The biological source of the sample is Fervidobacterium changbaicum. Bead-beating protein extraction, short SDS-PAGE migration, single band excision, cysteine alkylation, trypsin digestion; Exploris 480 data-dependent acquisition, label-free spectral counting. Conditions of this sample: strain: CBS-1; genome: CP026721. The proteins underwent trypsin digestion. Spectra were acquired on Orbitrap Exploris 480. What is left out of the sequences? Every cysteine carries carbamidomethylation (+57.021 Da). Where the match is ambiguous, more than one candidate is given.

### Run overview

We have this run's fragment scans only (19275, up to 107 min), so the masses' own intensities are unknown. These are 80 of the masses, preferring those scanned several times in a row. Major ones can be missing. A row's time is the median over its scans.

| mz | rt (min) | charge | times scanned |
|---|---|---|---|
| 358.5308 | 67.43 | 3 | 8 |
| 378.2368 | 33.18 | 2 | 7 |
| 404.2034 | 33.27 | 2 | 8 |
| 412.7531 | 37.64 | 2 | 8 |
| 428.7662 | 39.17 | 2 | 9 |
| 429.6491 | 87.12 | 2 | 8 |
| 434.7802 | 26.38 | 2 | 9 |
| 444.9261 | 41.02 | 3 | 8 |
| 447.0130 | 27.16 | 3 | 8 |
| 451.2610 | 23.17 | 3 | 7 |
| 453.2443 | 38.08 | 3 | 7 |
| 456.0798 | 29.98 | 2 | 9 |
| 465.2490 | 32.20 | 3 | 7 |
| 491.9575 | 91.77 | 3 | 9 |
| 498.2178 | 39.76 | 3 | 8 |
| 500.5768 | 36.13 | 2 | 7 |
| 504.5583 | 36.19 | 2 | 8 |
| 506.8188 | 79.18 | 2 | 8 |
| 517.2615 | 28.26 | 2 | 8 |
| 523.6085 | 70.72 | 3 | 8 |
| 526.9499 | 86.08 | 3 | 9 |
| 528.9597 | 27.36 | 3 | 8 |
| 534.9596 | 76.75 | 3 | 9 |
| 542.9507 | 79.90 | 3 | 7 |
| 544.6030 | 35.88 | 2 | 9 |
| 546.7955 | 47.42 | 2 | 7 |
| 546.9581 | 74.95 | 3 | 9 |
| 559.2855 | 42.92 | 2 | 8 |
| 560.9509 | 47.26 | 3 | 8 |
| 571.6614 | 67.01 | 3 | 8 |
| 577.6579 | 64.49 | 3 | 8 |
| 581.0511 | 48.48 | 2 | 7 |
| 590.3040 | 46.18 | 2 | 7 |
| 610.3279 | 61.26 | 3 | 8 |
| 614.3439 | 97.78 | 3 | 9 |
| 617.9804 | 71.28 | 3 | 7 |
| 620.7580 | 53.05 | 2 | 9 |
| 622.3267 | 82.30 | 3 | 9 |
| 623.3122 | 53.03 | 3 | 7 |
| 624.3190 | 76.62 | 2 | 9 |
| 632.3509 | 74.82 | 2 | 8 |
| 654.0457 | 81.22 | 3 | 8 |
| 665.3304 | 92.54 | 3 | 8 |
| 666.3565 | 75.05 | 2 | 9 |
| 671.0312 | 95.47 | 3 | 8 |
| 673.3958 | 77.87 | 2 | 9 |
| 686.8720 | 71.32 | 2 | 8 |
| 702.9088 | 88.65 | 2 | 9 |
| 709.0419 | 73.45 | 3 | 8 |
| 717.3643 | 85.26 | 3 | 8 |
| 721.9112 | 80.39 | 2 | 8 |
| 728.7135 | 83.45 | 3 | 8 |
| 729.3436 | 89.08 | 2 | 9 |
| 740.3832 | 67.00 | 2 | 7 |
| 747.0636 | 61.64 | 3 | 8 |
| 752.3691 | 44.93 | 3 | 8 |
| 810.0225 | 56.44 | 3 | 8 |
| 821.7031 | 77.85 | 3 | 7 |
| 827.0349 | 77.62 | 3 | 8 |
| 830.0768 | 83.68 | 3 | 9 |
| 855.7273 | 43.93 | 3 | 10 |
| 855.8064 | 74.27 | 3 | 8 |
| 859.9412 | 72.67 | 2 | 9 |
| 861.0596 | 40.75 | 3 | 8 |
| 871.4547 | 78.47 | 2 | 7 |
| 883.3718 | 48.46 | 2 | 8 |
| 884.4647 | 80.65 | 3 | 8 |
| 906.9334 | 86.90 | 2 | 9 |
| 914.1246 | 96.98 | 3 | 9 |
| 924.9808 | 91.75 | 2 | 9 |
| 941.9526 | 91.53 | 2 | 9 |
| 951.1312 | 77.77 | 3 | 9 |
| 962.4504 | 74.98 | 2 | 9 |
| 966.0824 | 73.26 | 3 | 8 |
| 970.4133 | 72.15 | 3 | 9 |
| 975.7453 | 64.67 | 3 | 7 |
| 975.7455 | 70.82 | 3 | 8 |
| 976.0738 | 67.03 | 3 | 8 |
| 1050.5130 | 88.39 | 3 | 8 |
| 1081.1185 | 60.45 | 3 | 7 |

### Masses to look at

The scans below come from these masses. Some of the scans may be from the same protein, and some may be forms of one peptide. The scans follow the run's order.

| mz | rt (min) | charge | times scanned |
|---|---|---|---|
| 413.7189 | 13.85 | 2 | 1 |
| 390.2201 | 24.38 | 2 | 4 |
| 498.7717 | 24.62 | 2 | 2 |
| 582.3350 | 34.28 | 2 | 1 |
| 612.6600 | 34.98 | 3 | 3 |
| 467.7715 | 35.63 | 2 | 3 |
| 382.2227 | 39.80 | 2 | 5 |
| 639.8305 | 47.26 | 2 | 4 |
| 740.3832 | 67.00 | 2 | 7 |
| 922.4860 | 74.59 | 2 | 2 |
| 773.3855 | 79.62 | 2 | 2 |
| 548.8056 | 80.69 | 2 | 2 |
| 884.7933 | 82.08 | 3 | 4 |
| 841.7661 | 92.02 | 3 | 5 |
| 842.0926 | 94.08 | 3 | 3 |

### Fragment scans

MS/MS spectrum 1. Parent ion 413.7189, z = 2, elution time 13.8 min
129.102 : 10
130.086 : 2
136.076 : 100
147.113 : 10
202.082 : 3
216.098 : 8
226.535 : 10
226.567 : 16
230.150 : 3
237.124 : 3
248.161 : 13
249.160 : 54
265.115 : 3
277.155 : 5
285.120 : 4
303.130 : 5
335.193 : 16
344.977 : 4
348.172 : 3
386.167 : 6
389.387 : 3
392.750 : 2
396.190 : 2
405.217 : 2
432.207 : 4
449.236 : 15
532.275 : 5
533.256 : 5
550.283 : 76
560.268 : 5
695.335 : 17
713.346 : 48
Peak annotations: y1+ = 147.11 | y2+ = 248.16 | y3+ = 335.19 | y4+ = 449.24 | y5+ = 550.28 | y6+ = 713.35 | b2+ = 277.16 | y1-H2O+ = 129.10 | y1-NH3+ = 130.09 | y2-H2O+ = 230.15 | y4-NH3+ = 432.21 | y5-H2O+ = 532.28 | y5-NH3+ = 533.26 | y6-H2O+ = 695.34 | y6-H2O++ = 348.17 | a2+ = 249.16 | int NS = 202.08 | int TN = 216.10 | int TNS-H2O = 285.12 | int TNS = 303.13 | immonium Y = 136.08
Matches:
1. LYTNSTK	very strong

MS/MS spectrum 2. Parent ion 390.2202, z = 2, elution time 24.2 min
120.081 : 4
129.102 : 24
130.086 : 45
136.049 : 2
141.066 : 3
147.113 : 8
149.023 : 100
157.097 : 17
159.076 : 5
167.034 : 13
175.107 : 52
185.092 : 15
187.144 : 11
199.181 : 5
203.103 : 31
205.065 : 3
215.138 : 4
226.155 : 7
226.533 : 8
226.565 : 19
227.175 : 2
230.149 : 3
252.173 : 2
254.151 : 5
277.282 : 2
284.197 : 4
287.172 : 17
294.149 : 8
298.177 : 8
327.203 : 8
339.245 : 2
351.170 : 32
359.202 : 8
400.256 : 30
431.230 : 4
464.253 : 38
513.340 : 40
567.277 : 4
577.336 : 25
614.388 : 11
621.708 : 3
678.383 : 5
Peak annotations: y1+ = 147.11 | y2+ = 294.15 | y3+ = 351.17 | y4+ = 464.25 | y5+ = 577.34 | y6+ = 678.38 | b2+ = 203.10 | y1-H2O+ = 129.10 | y1-NH3+ = 130.09 | y2-CH4SO+ = 230.15 | y3-CH4SO+ = 287.17 | y4-CH4SO+ = 400.26 | y5-CH4SO+ = 513.34 | y6-CH4SO+ = 614.39 | b2-H2O+ = 185.09 | b3-H2O+ = 298.18 | a2+ = 175.11 | int TI-CO = 187.14 | int IL-CO = 199.18 | int GM[Oxidation] = 205.07 | int TI = 215.14 | int IL = 227.18 | int ILG = 284.20 | int ILGM[Oxidation] = 431.23
Matches:
1. TTILGM[Oxidation]K	weak
2. TTLLGM[Oxidation]K	weak

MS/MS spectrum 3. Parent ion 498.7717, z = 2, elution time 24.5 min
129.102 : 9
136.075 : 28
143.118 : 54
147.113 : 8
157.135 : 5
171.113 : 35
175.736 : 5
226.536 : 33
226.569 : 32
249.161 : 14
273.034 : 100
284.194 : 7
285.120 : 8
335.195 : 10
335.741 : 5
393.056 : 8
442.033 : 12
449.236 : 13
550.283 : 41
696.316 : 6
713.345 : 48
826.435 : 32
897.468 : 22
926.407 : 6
Against scan 1, the neutral mass is about 170.11 Da heavier. The peaks in common include that scan's y1+, y3+, y4+, y5+ and y6+.
Peak annotations: y1+ = 147.11 | y3+ = 335.20 | y4+ = 449.24 | y5+ = 550.28 | y6+ = 713.35 | y7+ = 826.44 | y8+ = 897.47 | b2+ = 171.11 | b3+ = 284.19 | y1-H2O+ = 129.10 | y6-NH3+ = 696.32 | a2+ = 143.12 | immonium Y = 136.08
Matches:
1. VALYTNSTK	very strong

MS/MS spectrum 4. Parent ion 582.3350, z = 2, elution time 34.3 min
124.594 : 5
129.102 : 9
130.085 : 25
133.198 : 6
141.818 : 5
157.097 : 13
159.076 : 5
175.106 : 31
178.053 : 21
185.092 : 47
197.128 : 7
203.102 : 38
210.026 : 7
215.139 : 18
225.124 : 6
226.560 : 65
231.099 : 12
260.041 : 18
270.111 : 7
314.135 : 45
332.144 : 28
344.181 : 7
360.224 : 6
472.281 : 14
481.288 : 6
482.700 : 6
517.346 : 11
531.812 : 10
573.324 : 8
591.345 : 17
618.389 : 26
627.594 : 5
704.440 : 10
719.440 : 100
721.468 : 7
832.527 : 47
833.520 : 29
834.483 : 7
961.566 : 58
Peak annotations: y4+ = 517.35 | y5+ = 618.39 | y6+ = 719.44 | y6++ = 360.22 | y7+ = 832.53 | y8+ = 961.57 | y8++ = 481.29 | y9++ = 531.81 | b2+ = 203.10 | b3+ = 332.14 | y1-H2O+ = 129.10 | y1-NH3+ = 130.09 | y8-H2O++ = 472.28 | b2-H2O+ = 185.09 | b3-H2O+ = 314.14 | a2+ = 175.11 | prec-H2O++ = 573.32 | int IT-H2O = 197.13 | int IT = 215.14 | int TE = 231.10 | int TEI = 344.18
Matches:
1. TTEITTTLRK	very strong

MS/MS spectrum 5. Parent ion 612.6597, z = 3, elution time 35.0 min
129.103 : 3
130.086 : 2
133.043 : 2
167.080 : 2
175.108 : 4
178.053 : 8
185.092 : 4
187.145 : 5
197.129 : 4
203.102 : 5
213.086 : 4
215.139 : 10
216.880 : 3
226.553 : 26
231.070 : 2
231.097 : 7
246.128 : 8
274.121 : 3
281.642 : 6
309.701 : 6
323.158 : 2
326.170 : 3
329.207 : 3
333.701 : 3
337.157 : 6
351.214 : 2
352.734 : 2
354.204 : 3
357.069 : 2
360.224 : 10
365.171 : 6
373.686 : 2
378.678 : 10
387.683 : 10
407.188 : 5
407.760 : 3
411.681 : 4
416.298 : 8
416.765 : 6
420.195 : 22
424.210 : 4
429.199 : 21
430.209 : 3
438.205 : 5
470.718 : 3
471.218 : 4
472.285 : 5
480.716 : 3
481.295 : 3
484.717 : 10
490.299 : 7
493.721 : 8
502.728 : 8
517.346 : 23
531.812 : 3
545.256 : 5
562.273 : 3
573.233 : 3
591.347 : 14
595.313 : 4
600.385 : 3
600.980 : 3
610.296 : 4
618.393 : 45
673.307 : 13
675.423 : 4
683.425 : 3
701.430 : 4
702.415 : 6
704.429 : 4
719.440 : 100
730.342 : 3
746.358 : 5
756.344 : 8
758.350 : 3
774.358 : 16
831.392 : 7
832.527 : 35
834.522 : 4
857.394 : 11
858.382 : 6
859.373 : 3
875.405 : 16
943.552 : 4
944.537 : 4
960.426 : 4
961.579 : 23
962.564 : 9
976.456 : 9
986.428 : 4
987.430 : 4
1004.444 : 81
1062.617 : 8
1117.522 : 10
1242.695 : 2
Compared with scan 4, this peptide measures about 672.30 Da heavier. Recurring here: scan 4's y4+, y5+, y6+, y6++, y7+, y8+, y8++ and y9++. Shifted by that mass: scan 4's b2+ to 875.41 (b7+ here), b3+ to 1004.44 (b8+ here).
Peak annotations: y3+ = 416.30 | y4+ = 517.35 | y5+ = 618.39 | y5++ = 309.70 | y6+ = 719.44 | y6++ = 360.22 | y7+ = 832.53 | y7++ = 416.77 | y8+ = 961.58 | y8++ = 481.30 | y9+ = 1062.62 | y9++ = 531.81 | b2+ = 274.12 | b4+ = 545.26 | b5+ = 673.31 | b5++ = 337.16 | b6+ = 774.36 | b6++ = 387.68 | b7+ = 875.41 | b7++ = 438.21 | b8+ = 1004.44 | b8++ = 502.73 | b9+ = 1117.52 | y1-H2O+ = 129.10 | y1-NH3+ = 130.09 | y5-H2O+ = 600.39 | y6-H2O+ = 701.43 | y6-NH3+ = 702.42 | y6-H2O++ = 351.21 | y7-H2O++ = 407.76 | y8-H2O+ = 943.55 | y8-NH3+ = 944.54 | y8-H2O++ = 472.29 | b6-H2O+ = 756.34 | b6-H2O++ = 378.68 | b7-H2O+ = 857.39 | b7-NH3+ = 858.38 | b7-H2O++ = 429.20 | b8-H2O+ = 986.43 | b8-NH3+ = 987.43 | b8-H2O++ = 493.72 | a1+ = 133.04 | a2+ = 246.13 | a6+ = 746.36 | a8+ = 976.46 | int TT-CO = 175.11 | int TT-H2O = 185.09 | int IT-CO = 187.15 | int IT-H2O = 197.13 | int TT = 203.10 | int TE-H2O = 213.09 | int IT = 215.14 | int TE = 231.10
Matches:
1. CLRDQTTEITTTLRK	very strong

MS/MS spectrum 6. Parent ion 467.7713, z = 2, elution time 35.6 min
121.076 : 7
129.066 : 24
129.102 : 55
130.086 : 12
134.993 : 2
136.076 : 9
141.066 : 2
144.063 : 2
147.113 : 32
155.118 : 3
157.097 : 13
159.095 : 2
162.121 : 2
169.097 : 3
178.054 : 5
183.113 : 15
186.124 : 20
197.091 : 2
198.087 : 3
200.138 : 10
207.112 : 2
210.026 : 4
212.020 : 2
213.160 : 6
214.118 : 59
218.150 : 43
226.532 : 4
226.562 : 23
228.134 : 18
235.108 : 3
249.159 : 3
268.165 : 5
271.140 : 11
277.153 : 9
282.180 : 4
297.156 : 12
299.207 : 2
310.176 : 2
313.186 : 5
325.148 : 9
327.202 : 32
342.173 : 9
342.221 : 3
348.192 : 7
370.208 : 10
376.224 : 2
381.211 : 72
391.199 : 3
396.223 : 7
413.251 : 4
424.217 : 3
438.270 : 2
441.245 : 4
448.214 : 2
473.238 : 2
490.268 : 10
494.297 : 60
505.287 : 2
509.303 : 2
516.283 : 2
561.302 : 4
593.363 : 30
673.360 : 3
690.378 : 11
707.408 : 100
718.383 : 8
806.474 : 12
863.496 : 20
Peak annotations: y1+ = 147.11 | y2+ = 218.15 | y3+ = 381.21 | y4+ = 494.30 | y5+ = 593.36 | y6+ = 707.41 | y7+ = 806.47 | y8+ = 863.50 | b2+ = 129.07 | b3+ = 228.13 | b4+ = 342.17 | b5+ = 441.25 | y1-H2O+ = 129.10 | y1-NH3+ = 130.09 | y6-NH3+ = 690.38 | b4-NH3+ = 325.15 | b5-NH3+ = 424.22 | a3+ = 200.14 | a5+ = 413.25 | int GV = 157.10 | int VN-CO = 186.12 | int YA-CO = 207.11 | int VI = 213.16 | int VN = 214.12 | int YA = 235.11 | int IY-CO = 249.16 | int GVN = 271.14 | int IY = 277.15 | int VNV = 313.19 | int NVI = 327.20 | int IYA = 348.19 | int GVNV = 370.21 | int VIY = 376.22 | int NVIY = 490.27 | immonium Y = 136.08
Matches:
1. AGVNVIYAK	very strong

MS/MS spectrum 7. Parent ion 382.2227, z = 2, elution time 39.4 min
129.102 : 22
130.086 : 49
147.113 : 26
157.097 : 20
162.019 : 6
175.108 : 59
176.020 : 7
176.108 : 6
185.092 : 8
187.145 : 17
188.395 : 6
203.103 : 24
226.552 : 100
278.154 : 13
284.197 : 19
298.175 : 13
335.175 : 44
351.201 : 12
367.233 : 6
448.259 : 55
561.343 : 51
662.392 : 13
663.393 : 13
Peak annotations: y1+ = 147.11 | y2+ = 278.15 | y3+ = 335.18 | y4+ = 448.26 | y5+ = 561.34 | y6+ = 662.39 | b2+ = 203.10 | y1-H2O+ = 129.10 | y1-NH3+ = 130.09 | b2-H2O+ = 185.09 | b3-H2O+ = 298.18 | a2+ = 175.11 | int ILG = 284.20
Matches:
1. TTILGMK	weak
2. TTLLGMK	weak

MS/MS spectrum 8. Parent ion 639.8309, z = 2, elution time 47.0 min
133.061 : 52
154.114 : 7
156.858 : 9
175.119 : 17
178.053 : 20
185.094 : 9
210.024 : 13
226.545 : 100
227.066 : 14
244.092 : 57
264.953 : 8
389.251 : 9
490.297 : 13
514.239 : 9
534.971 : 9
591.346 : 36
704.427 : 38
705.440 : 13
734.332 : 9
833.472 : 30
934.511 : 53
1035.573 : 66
Peak annotations: y1+ = 175.12 | y3+ = 389.25 | y4+ = 490.30 | y5+ = 591.35 | y6+ = 704.43 | y7+ = 833.47 | y8+ = 934.51 | y9+ = 1035.57 | b2+ = 244.09 | b2-NH3+ = 227.07
Matches:
1. DQTTEITTTLR	very strong

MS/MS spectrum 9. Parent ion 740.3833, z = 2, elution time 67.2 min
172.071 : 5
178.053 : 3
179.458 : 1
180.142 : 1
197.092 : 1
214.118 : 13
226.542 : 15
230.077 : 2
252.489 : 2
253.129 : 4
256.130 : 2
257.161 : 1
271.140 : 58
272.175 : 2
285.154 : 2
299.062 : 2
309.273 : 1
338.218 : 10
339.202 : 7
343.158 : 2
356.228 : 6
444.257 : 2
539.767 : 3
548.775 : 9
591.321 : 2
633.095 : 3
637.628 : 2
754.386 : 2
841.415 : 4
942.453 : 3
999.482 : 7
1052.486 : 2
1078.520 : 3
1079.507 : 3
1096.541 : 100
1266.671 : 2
Peak annotations: y2+ = 272.18 | y4+ = 444.26 | y5+ = 591.32 | y6+ = 754.39 | y7+ = 841.42 | y8+ = 942.45 | y9+ = 999.48 | y10+ = 1096.54 | y10++ = 548.78 | y12+ = 1266.67 | b2+ = 214.12 | b3+ = 271.14 | y10-H2O+ = 1078.52 | y10-NH3+ = 1079.51 | y10-H2O++ = 539.77 | b2-NH3+ = 197.09 | b3-H2O+ = 253.13 | int NG = 172.07 | int PGT = 256.13 | int NGI = 285.15 | int PGTS = 343.16
Matches:
1. VNGIPGTSYFTAPR	very strong

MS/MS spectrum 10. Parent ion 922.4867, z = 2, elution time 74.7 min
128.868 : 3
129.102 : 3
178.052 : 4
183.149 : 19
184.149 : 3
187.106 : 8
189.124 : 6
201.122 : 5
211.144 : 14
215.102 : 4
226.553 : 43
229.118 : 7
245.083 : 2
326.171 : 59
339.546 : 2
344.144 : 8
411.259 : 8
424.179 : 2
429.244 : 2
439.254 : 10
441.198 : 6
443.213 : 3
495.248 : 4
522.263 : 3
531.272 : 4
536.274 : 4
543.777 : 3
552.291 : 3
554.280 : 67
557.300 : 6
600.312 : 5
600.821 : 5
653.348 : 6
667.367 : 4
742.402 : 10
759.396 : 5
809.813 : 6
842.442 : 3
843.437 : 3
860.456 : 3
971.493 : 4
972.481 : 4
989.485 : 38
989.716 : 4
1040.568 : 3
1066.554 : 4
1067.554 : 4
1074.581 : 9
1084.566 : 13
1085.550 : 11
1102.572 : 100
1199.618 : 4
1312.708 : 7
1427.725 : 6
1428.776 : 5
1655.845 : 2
Peak annotations: y2+ = 189.12 | y7+ = 742.40 | b5+ = 429.24 | b6+ = 557.30 | b8+ = 759.40 | b9+ = 860.46 | b10+ = 989.49 | b10++ = 495.25 | b11+ = 1102.57 | b12+ = 1199.62 | b12++ = 600.31 | b13+ = 1312.71 | b14+ = 1427.73 | b16+ = 1655.85 | y10-H2O+ = 1067.55 | b9-H2O+ = 842.44 | b10-H2O+ = 971.49 | b11-H2O+ = 1084.57 | b11-NH3+ = 1085.55 | a11+ = 1074.58 | int IP-CO = 183.15 | int DV-CO = 187.11 | int ID-CO = 201.12 | int IP = 211.14 | int DV = 215.10 | int ID = 229.12 | int PID = 326.17 | int DID = 344.14 | int IPID = 439.25 | int DIDV = 443.21 | int PIDID = 554.28 | int PIDIDV = 653.35
Matches:
1. KASAAQTTTEIPIDIDVA	very strong

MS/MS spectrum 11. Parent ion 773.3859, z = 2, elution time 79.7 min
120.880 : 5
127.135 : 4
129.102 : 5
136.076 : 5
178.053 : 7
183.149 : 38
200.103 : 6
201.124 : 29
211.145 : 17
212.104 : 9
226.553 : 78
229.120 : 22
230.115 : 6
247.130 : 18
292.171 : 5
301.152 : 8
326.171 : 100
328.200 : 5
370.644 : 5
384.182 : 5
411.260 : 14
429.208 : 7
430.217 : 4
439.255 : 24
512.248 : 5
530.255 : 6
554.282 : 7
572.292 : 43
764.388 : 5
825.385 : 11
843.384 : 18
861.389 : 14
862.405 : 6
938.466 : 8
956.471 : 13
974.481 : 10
Peak annotations: y2+ = 247.13 | y5+ = 572.29 | b3+ = 230.12 | b4+ = 301.15 | b5+ = 429.21 | b6+ = 530.26 | b9+ = 861.39 | b10+ = 974.48 | y2-H2O+ = 229.12 | y5-H2O+ = 554.28 | b3-H2O+ = 212.10 | b6-H2O+ = 512.25 | b9-H2O+ = 843.38 | b10-H2O+ = 956.47 | prec-H2O++ = 764.39 | int PID = 326.17 | int IPID = 439.26
Matches:
1. ASAAQTTTEIPIDID	very strong

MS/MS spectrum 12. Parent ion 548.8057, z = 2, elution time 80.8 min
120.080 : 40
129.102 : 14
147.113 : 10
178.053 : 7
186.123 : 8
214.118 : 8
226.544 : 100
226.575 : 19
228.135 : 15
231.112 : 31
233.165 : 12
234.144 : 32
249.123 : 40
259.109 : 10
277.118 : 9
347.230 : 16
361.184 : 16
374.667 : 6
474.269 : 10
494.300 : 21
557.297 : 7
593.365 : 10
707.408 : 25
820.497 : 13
Peak annotations: y1+ = 147.11 | y2+ = 234.14 | y3+ = 347.23 | y4+ = 494.30 | y5+ = 593.37 | y6+ = 707.41 | y7+ = 820.50 | b2+ = 277.12 | y1-H2O+ = 129.10 | b2-H2O+ = 259.11 | a2+ = 249.12 | int NV-CO = 186.12 | int NV = 214.12 | int LN = 228.14 | int FLNV = 474.27 | immonium F = 120.08
Matches:
1. EFLNVFISK	very strong

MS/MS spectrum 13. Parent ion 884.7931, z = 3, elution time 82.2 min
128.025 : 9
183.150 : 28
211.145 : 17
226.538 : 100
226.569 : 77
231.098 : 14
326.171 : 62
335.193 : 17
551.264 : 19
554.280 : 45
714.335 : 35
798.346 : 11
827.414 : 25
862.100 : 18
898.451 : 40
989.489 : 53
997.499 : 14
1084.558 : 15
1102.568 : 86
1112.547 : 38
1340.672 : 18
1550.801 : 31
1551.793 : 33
Compared with scan 10, the neutral mass is about 808.40 Da heavier. The peaks in common include scan 10's b10+ and b11+. Shifted by that mass: scan 10's y7+ to 1550.80 (y14+ here).
Peak annotations: y3+ = 335.19 | y5+ = 551.26 | y6+ = 714.34 | y7+ = 827.41 | y8+ = 898.45 | y10+ = 1112.55 | y12+ = 1340.67 | y14+ = 1550.80 | b10+ = 989.49 | b11+ = 1102.57 | b11-H2O+ = 1084.56 | int IP-CO = 183.15 | int IP = 211.15 | int TE = 231.10 | int PID = 326.17 | int PIDID = 554.28 | y14+ 13C = 1551.79
Matches:
1. KASAAQTTTEIPIDIDVALYTN[Deamidated]STK	strong

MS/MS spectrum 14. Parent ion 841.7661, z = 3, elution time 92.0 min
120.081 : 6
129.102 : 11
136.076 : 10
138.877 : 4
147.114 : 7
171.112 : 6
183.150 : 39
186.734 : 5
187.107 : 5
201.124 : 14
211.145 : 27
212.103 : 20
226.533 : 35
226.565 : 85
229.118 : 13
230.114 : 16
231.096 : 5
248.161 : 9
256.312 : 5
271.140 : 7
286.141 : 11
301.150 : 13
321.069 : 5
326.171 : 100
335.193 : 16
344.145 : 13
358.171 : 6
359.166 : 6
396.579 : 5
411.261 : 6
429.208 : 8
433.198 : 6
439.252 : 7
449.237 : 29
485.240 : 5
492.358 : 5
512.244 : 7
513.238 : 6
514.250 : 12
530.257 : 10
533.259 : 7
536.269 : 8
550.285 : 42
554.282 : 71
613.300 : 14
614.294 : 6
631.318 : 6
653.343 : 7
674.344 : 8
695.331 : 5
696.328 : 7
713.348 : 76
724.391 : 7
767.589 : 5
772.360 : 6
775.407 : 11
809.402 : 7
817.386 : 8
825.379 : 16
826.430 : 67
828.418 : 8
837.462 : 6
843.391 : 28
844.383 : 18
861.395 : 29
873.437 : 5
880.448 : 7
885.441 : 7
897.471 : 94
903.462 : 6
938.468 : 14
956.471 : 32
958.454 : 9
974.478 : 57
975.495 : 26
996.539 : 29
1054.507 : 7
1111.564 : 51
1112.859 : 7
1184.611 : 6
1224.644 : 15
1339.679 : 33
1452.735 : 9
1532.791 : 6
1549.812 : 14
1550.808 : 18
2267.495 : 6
Against scan 11, the neutral mass is about 977.52 Da heavier. Recurring here: that scan's b3+, b4+, b5+, b6+, b9+ and b10+. Shifted by that mass: scan 11's y2+ to 1224.64 (y11+ here), y5+ to 1549.81 (y14+ here).
Peak annotations: y1+ = 147.11 | y2+ = 248.16 | y3+ = 335.19 | y4+ = 449.24 | y5+ = 550.29 | y6+ = 713.35 | y7+ = 826.43 | y8+ = 897.47 | y9+ = 996.54 | y10+ = 1111.56 | y11+ = 1224.64 | y12+ = 1339.68 | y13+ = 1452.74 | y14+ = 1549.81 | y14++ = 775.41 | b3+ = 230.11 | b4+ = 301.15 | b5+ = 429.21 | b6+ = 530.26 | b9+ = 861.40 | b10+ = 974.48 | b12+ = 1184.61 | y1-H2O+ = 129.10 | y5-NH3+ = 533.26 | y6-H2O+ = 695.33 | y6-NH3+ = 696.33 | y7-NH3+ = 809.40 | y8-NH3+ = 880.45 | y14-NH3+ = 1532.79 | y17-NH3++ = 938.47 | b3-H2O+ = 212.10 | b6-H2O+ = 512.24 | b6-NH3+ = 513.24 | b7-H2O+ = 613.30 | b9-H2O+ = 843.39 | b9-NH3+ = 844.38 | b10-H2O+ = 956.47 | b11-NH3+ = 1054.51 | int VA = 171.11 | int IP-CO = 183.15 | int ID-CO = 201.12 | int IP = 211.15 | int ID = 229.12 | int TE = 231.10 | int AAQ = 271.14 | int DVA = 286.14 | int PID = 326.17 | int DID = 344.15 | int SAAQ = 358.17 | int IPID = 439.25 | int PIDID = 554.28 | immonium Y = 136.08 | y14+ 13C = 1550.81
Matches:
1. ASAAQTTTEIPIDIDVALYTNSTK	very strong

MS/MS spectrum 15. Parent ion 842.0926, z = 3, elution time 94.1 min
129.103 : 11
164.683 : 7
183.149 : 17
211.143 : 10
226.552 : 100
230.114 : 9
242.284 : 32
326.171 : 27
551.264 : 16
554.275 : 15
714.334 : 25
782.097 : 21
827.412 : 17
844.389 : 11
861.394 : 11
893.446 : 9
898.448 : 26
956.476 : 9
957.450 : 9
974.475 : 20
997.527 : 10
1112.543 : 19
Against scan 14, the neutral mass is about 0.98 Da heavier. Shared peaks include scan 14's b3+, b9+ and b10+. Shifted by that mass: that scan's y5+ to 551.26, y6+ to 714.33, y7+ to 827.41, y8+ to 898.45, y9+ to 997.53.
Peak annotations: y5+ = 551.26 | y6+ = 714.33 | y7+ = 827.41 | y8+ = 898.45 | y9+ = 997.53 | y10+ = 1112.54 | b3+ = 230.11 | b9+ = 861.39 | b10+ = 974.48 | y1-H2O+ = 129.10 | b10-H2O+ = 956.48 | b10-NH3+ = 957.45 | int PID = 326.17
Matches:
1. ASAAQTTTEIPIDIDVALYTN[Deamidated]STK	strong

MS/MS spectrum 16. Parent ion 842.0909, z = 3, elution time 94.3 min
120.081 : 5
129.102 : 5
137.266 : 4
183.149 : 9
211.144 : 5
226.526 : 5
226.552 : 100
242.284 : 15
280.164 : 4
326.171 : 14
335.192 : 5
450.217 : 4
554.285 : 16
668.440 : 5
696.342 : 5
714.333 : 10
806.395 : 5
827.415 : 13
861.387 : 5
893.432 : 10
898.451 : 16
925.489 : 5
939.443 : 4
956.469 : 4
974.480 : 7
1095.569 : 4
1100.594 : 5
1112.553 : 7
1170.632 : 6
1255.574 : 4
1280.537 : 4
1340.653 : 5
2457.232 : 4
Same precursor as scan 15 and at about the same time. Shared peaks include scan 15's b9+, b10+, y6+, y7+, y8+ and y10+.
Peak annotations: y3+ = 335.19 | y4+ = 450.22 | y6+ = 714.33 | y7+ = 827.42 | y8+ = 898.45 | y10+ = 1112.55 | y12+ = 1340.65 | b9+ = 861.39 | b10+ = 974.48 | y1-H2O+ = 129.10 | b10-H2O+ = 956.47 | int PID = 326.17 | int PIDID = 554.29
Matches:
1. ASAAQTTTEIPIDIDVALYTN[Deamidated]STK	strong

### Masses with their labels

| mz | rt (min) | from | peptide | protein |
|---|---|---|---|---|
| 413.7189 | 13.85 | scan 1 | LYTNSTK | Ig-like domain (Group 3) (A0ABX5QRR5) |
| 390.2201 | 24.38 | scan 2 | TTILGM[Oxidation]K (I or L uncertain) | Ig-like domain (Group 3) (A0ABX5QRR5) |
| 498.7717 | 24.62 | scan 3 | VALYTNSTK | Ig-like domain (Group 3) (A0ABX5QRR5) |
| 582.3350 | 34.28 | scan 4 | TTEITTTLRK | Ig-like domain (Group 3) (A0ABX5QRR5) |
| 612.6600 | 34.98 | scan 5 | CLRDQTTEITTTLRK | Ig-like domain (Group 3) (A0ABX5QRR5) |
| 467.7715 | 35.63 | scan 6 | AGVNVIYAK | Ig-like domain (Group 3) (A0ABX5QRR5) |
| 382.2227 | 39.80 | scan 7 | TTILGMK (I or L uncertain) | Ig-like domain (Group 3) (A0ABX5QRR5) |
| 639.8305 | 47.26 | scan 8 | DQTTEITTTLR | Ig-like domain (Group 3) (A0ABX5QRR5) |
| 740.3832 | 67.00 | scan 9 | VNGIPGTSYFTAPR | Ig-like domain (Group 3) (A0ABX5QRR5) |
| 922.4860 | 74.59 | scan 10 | KASAAQTTTEIPIDIDVA | Ig-like domain (Group 3) (A0ABX5QRR5) |
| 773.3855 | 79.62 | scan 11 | ASAAQTTTEIPIDID | Ig-like domain (Group 3) (A0ABX5QRR5) |
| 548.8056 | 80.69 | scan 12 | EFLNVFISK | Ig-like domain (Group 3) (A0ABX5QRR5) |
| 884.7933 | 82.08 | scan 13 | KASAAQTTTEIPIDIDVALYTN[Deamidated]STK | Ig-like domain (Group 3) (A0ABX5QRR5) |
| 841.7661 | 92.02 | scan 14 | ASAAQTTTEIPIDIDVALYTNSTK | Ig-like domain (Group 3) (A0ABX5QRR5) |
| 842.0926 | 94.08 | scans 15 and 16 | ASAAQTTTEIPIDIDVALYTN[Deamidated]STK | Ig-like domain (Group 3) (A0ABX5QRR5) |

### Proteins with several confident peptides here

- Scans 1, 2, 3, 4, 5, 6, 7, 8, 9, 10, 11, 12, 13, 14, 15 and 16: 13 peptides of Ig-like domain (Group 3) (CBS1_04245, A0ABX5QRR5). These scans cover residues 170-178, 184-229 and 257-279 of its 656 residues.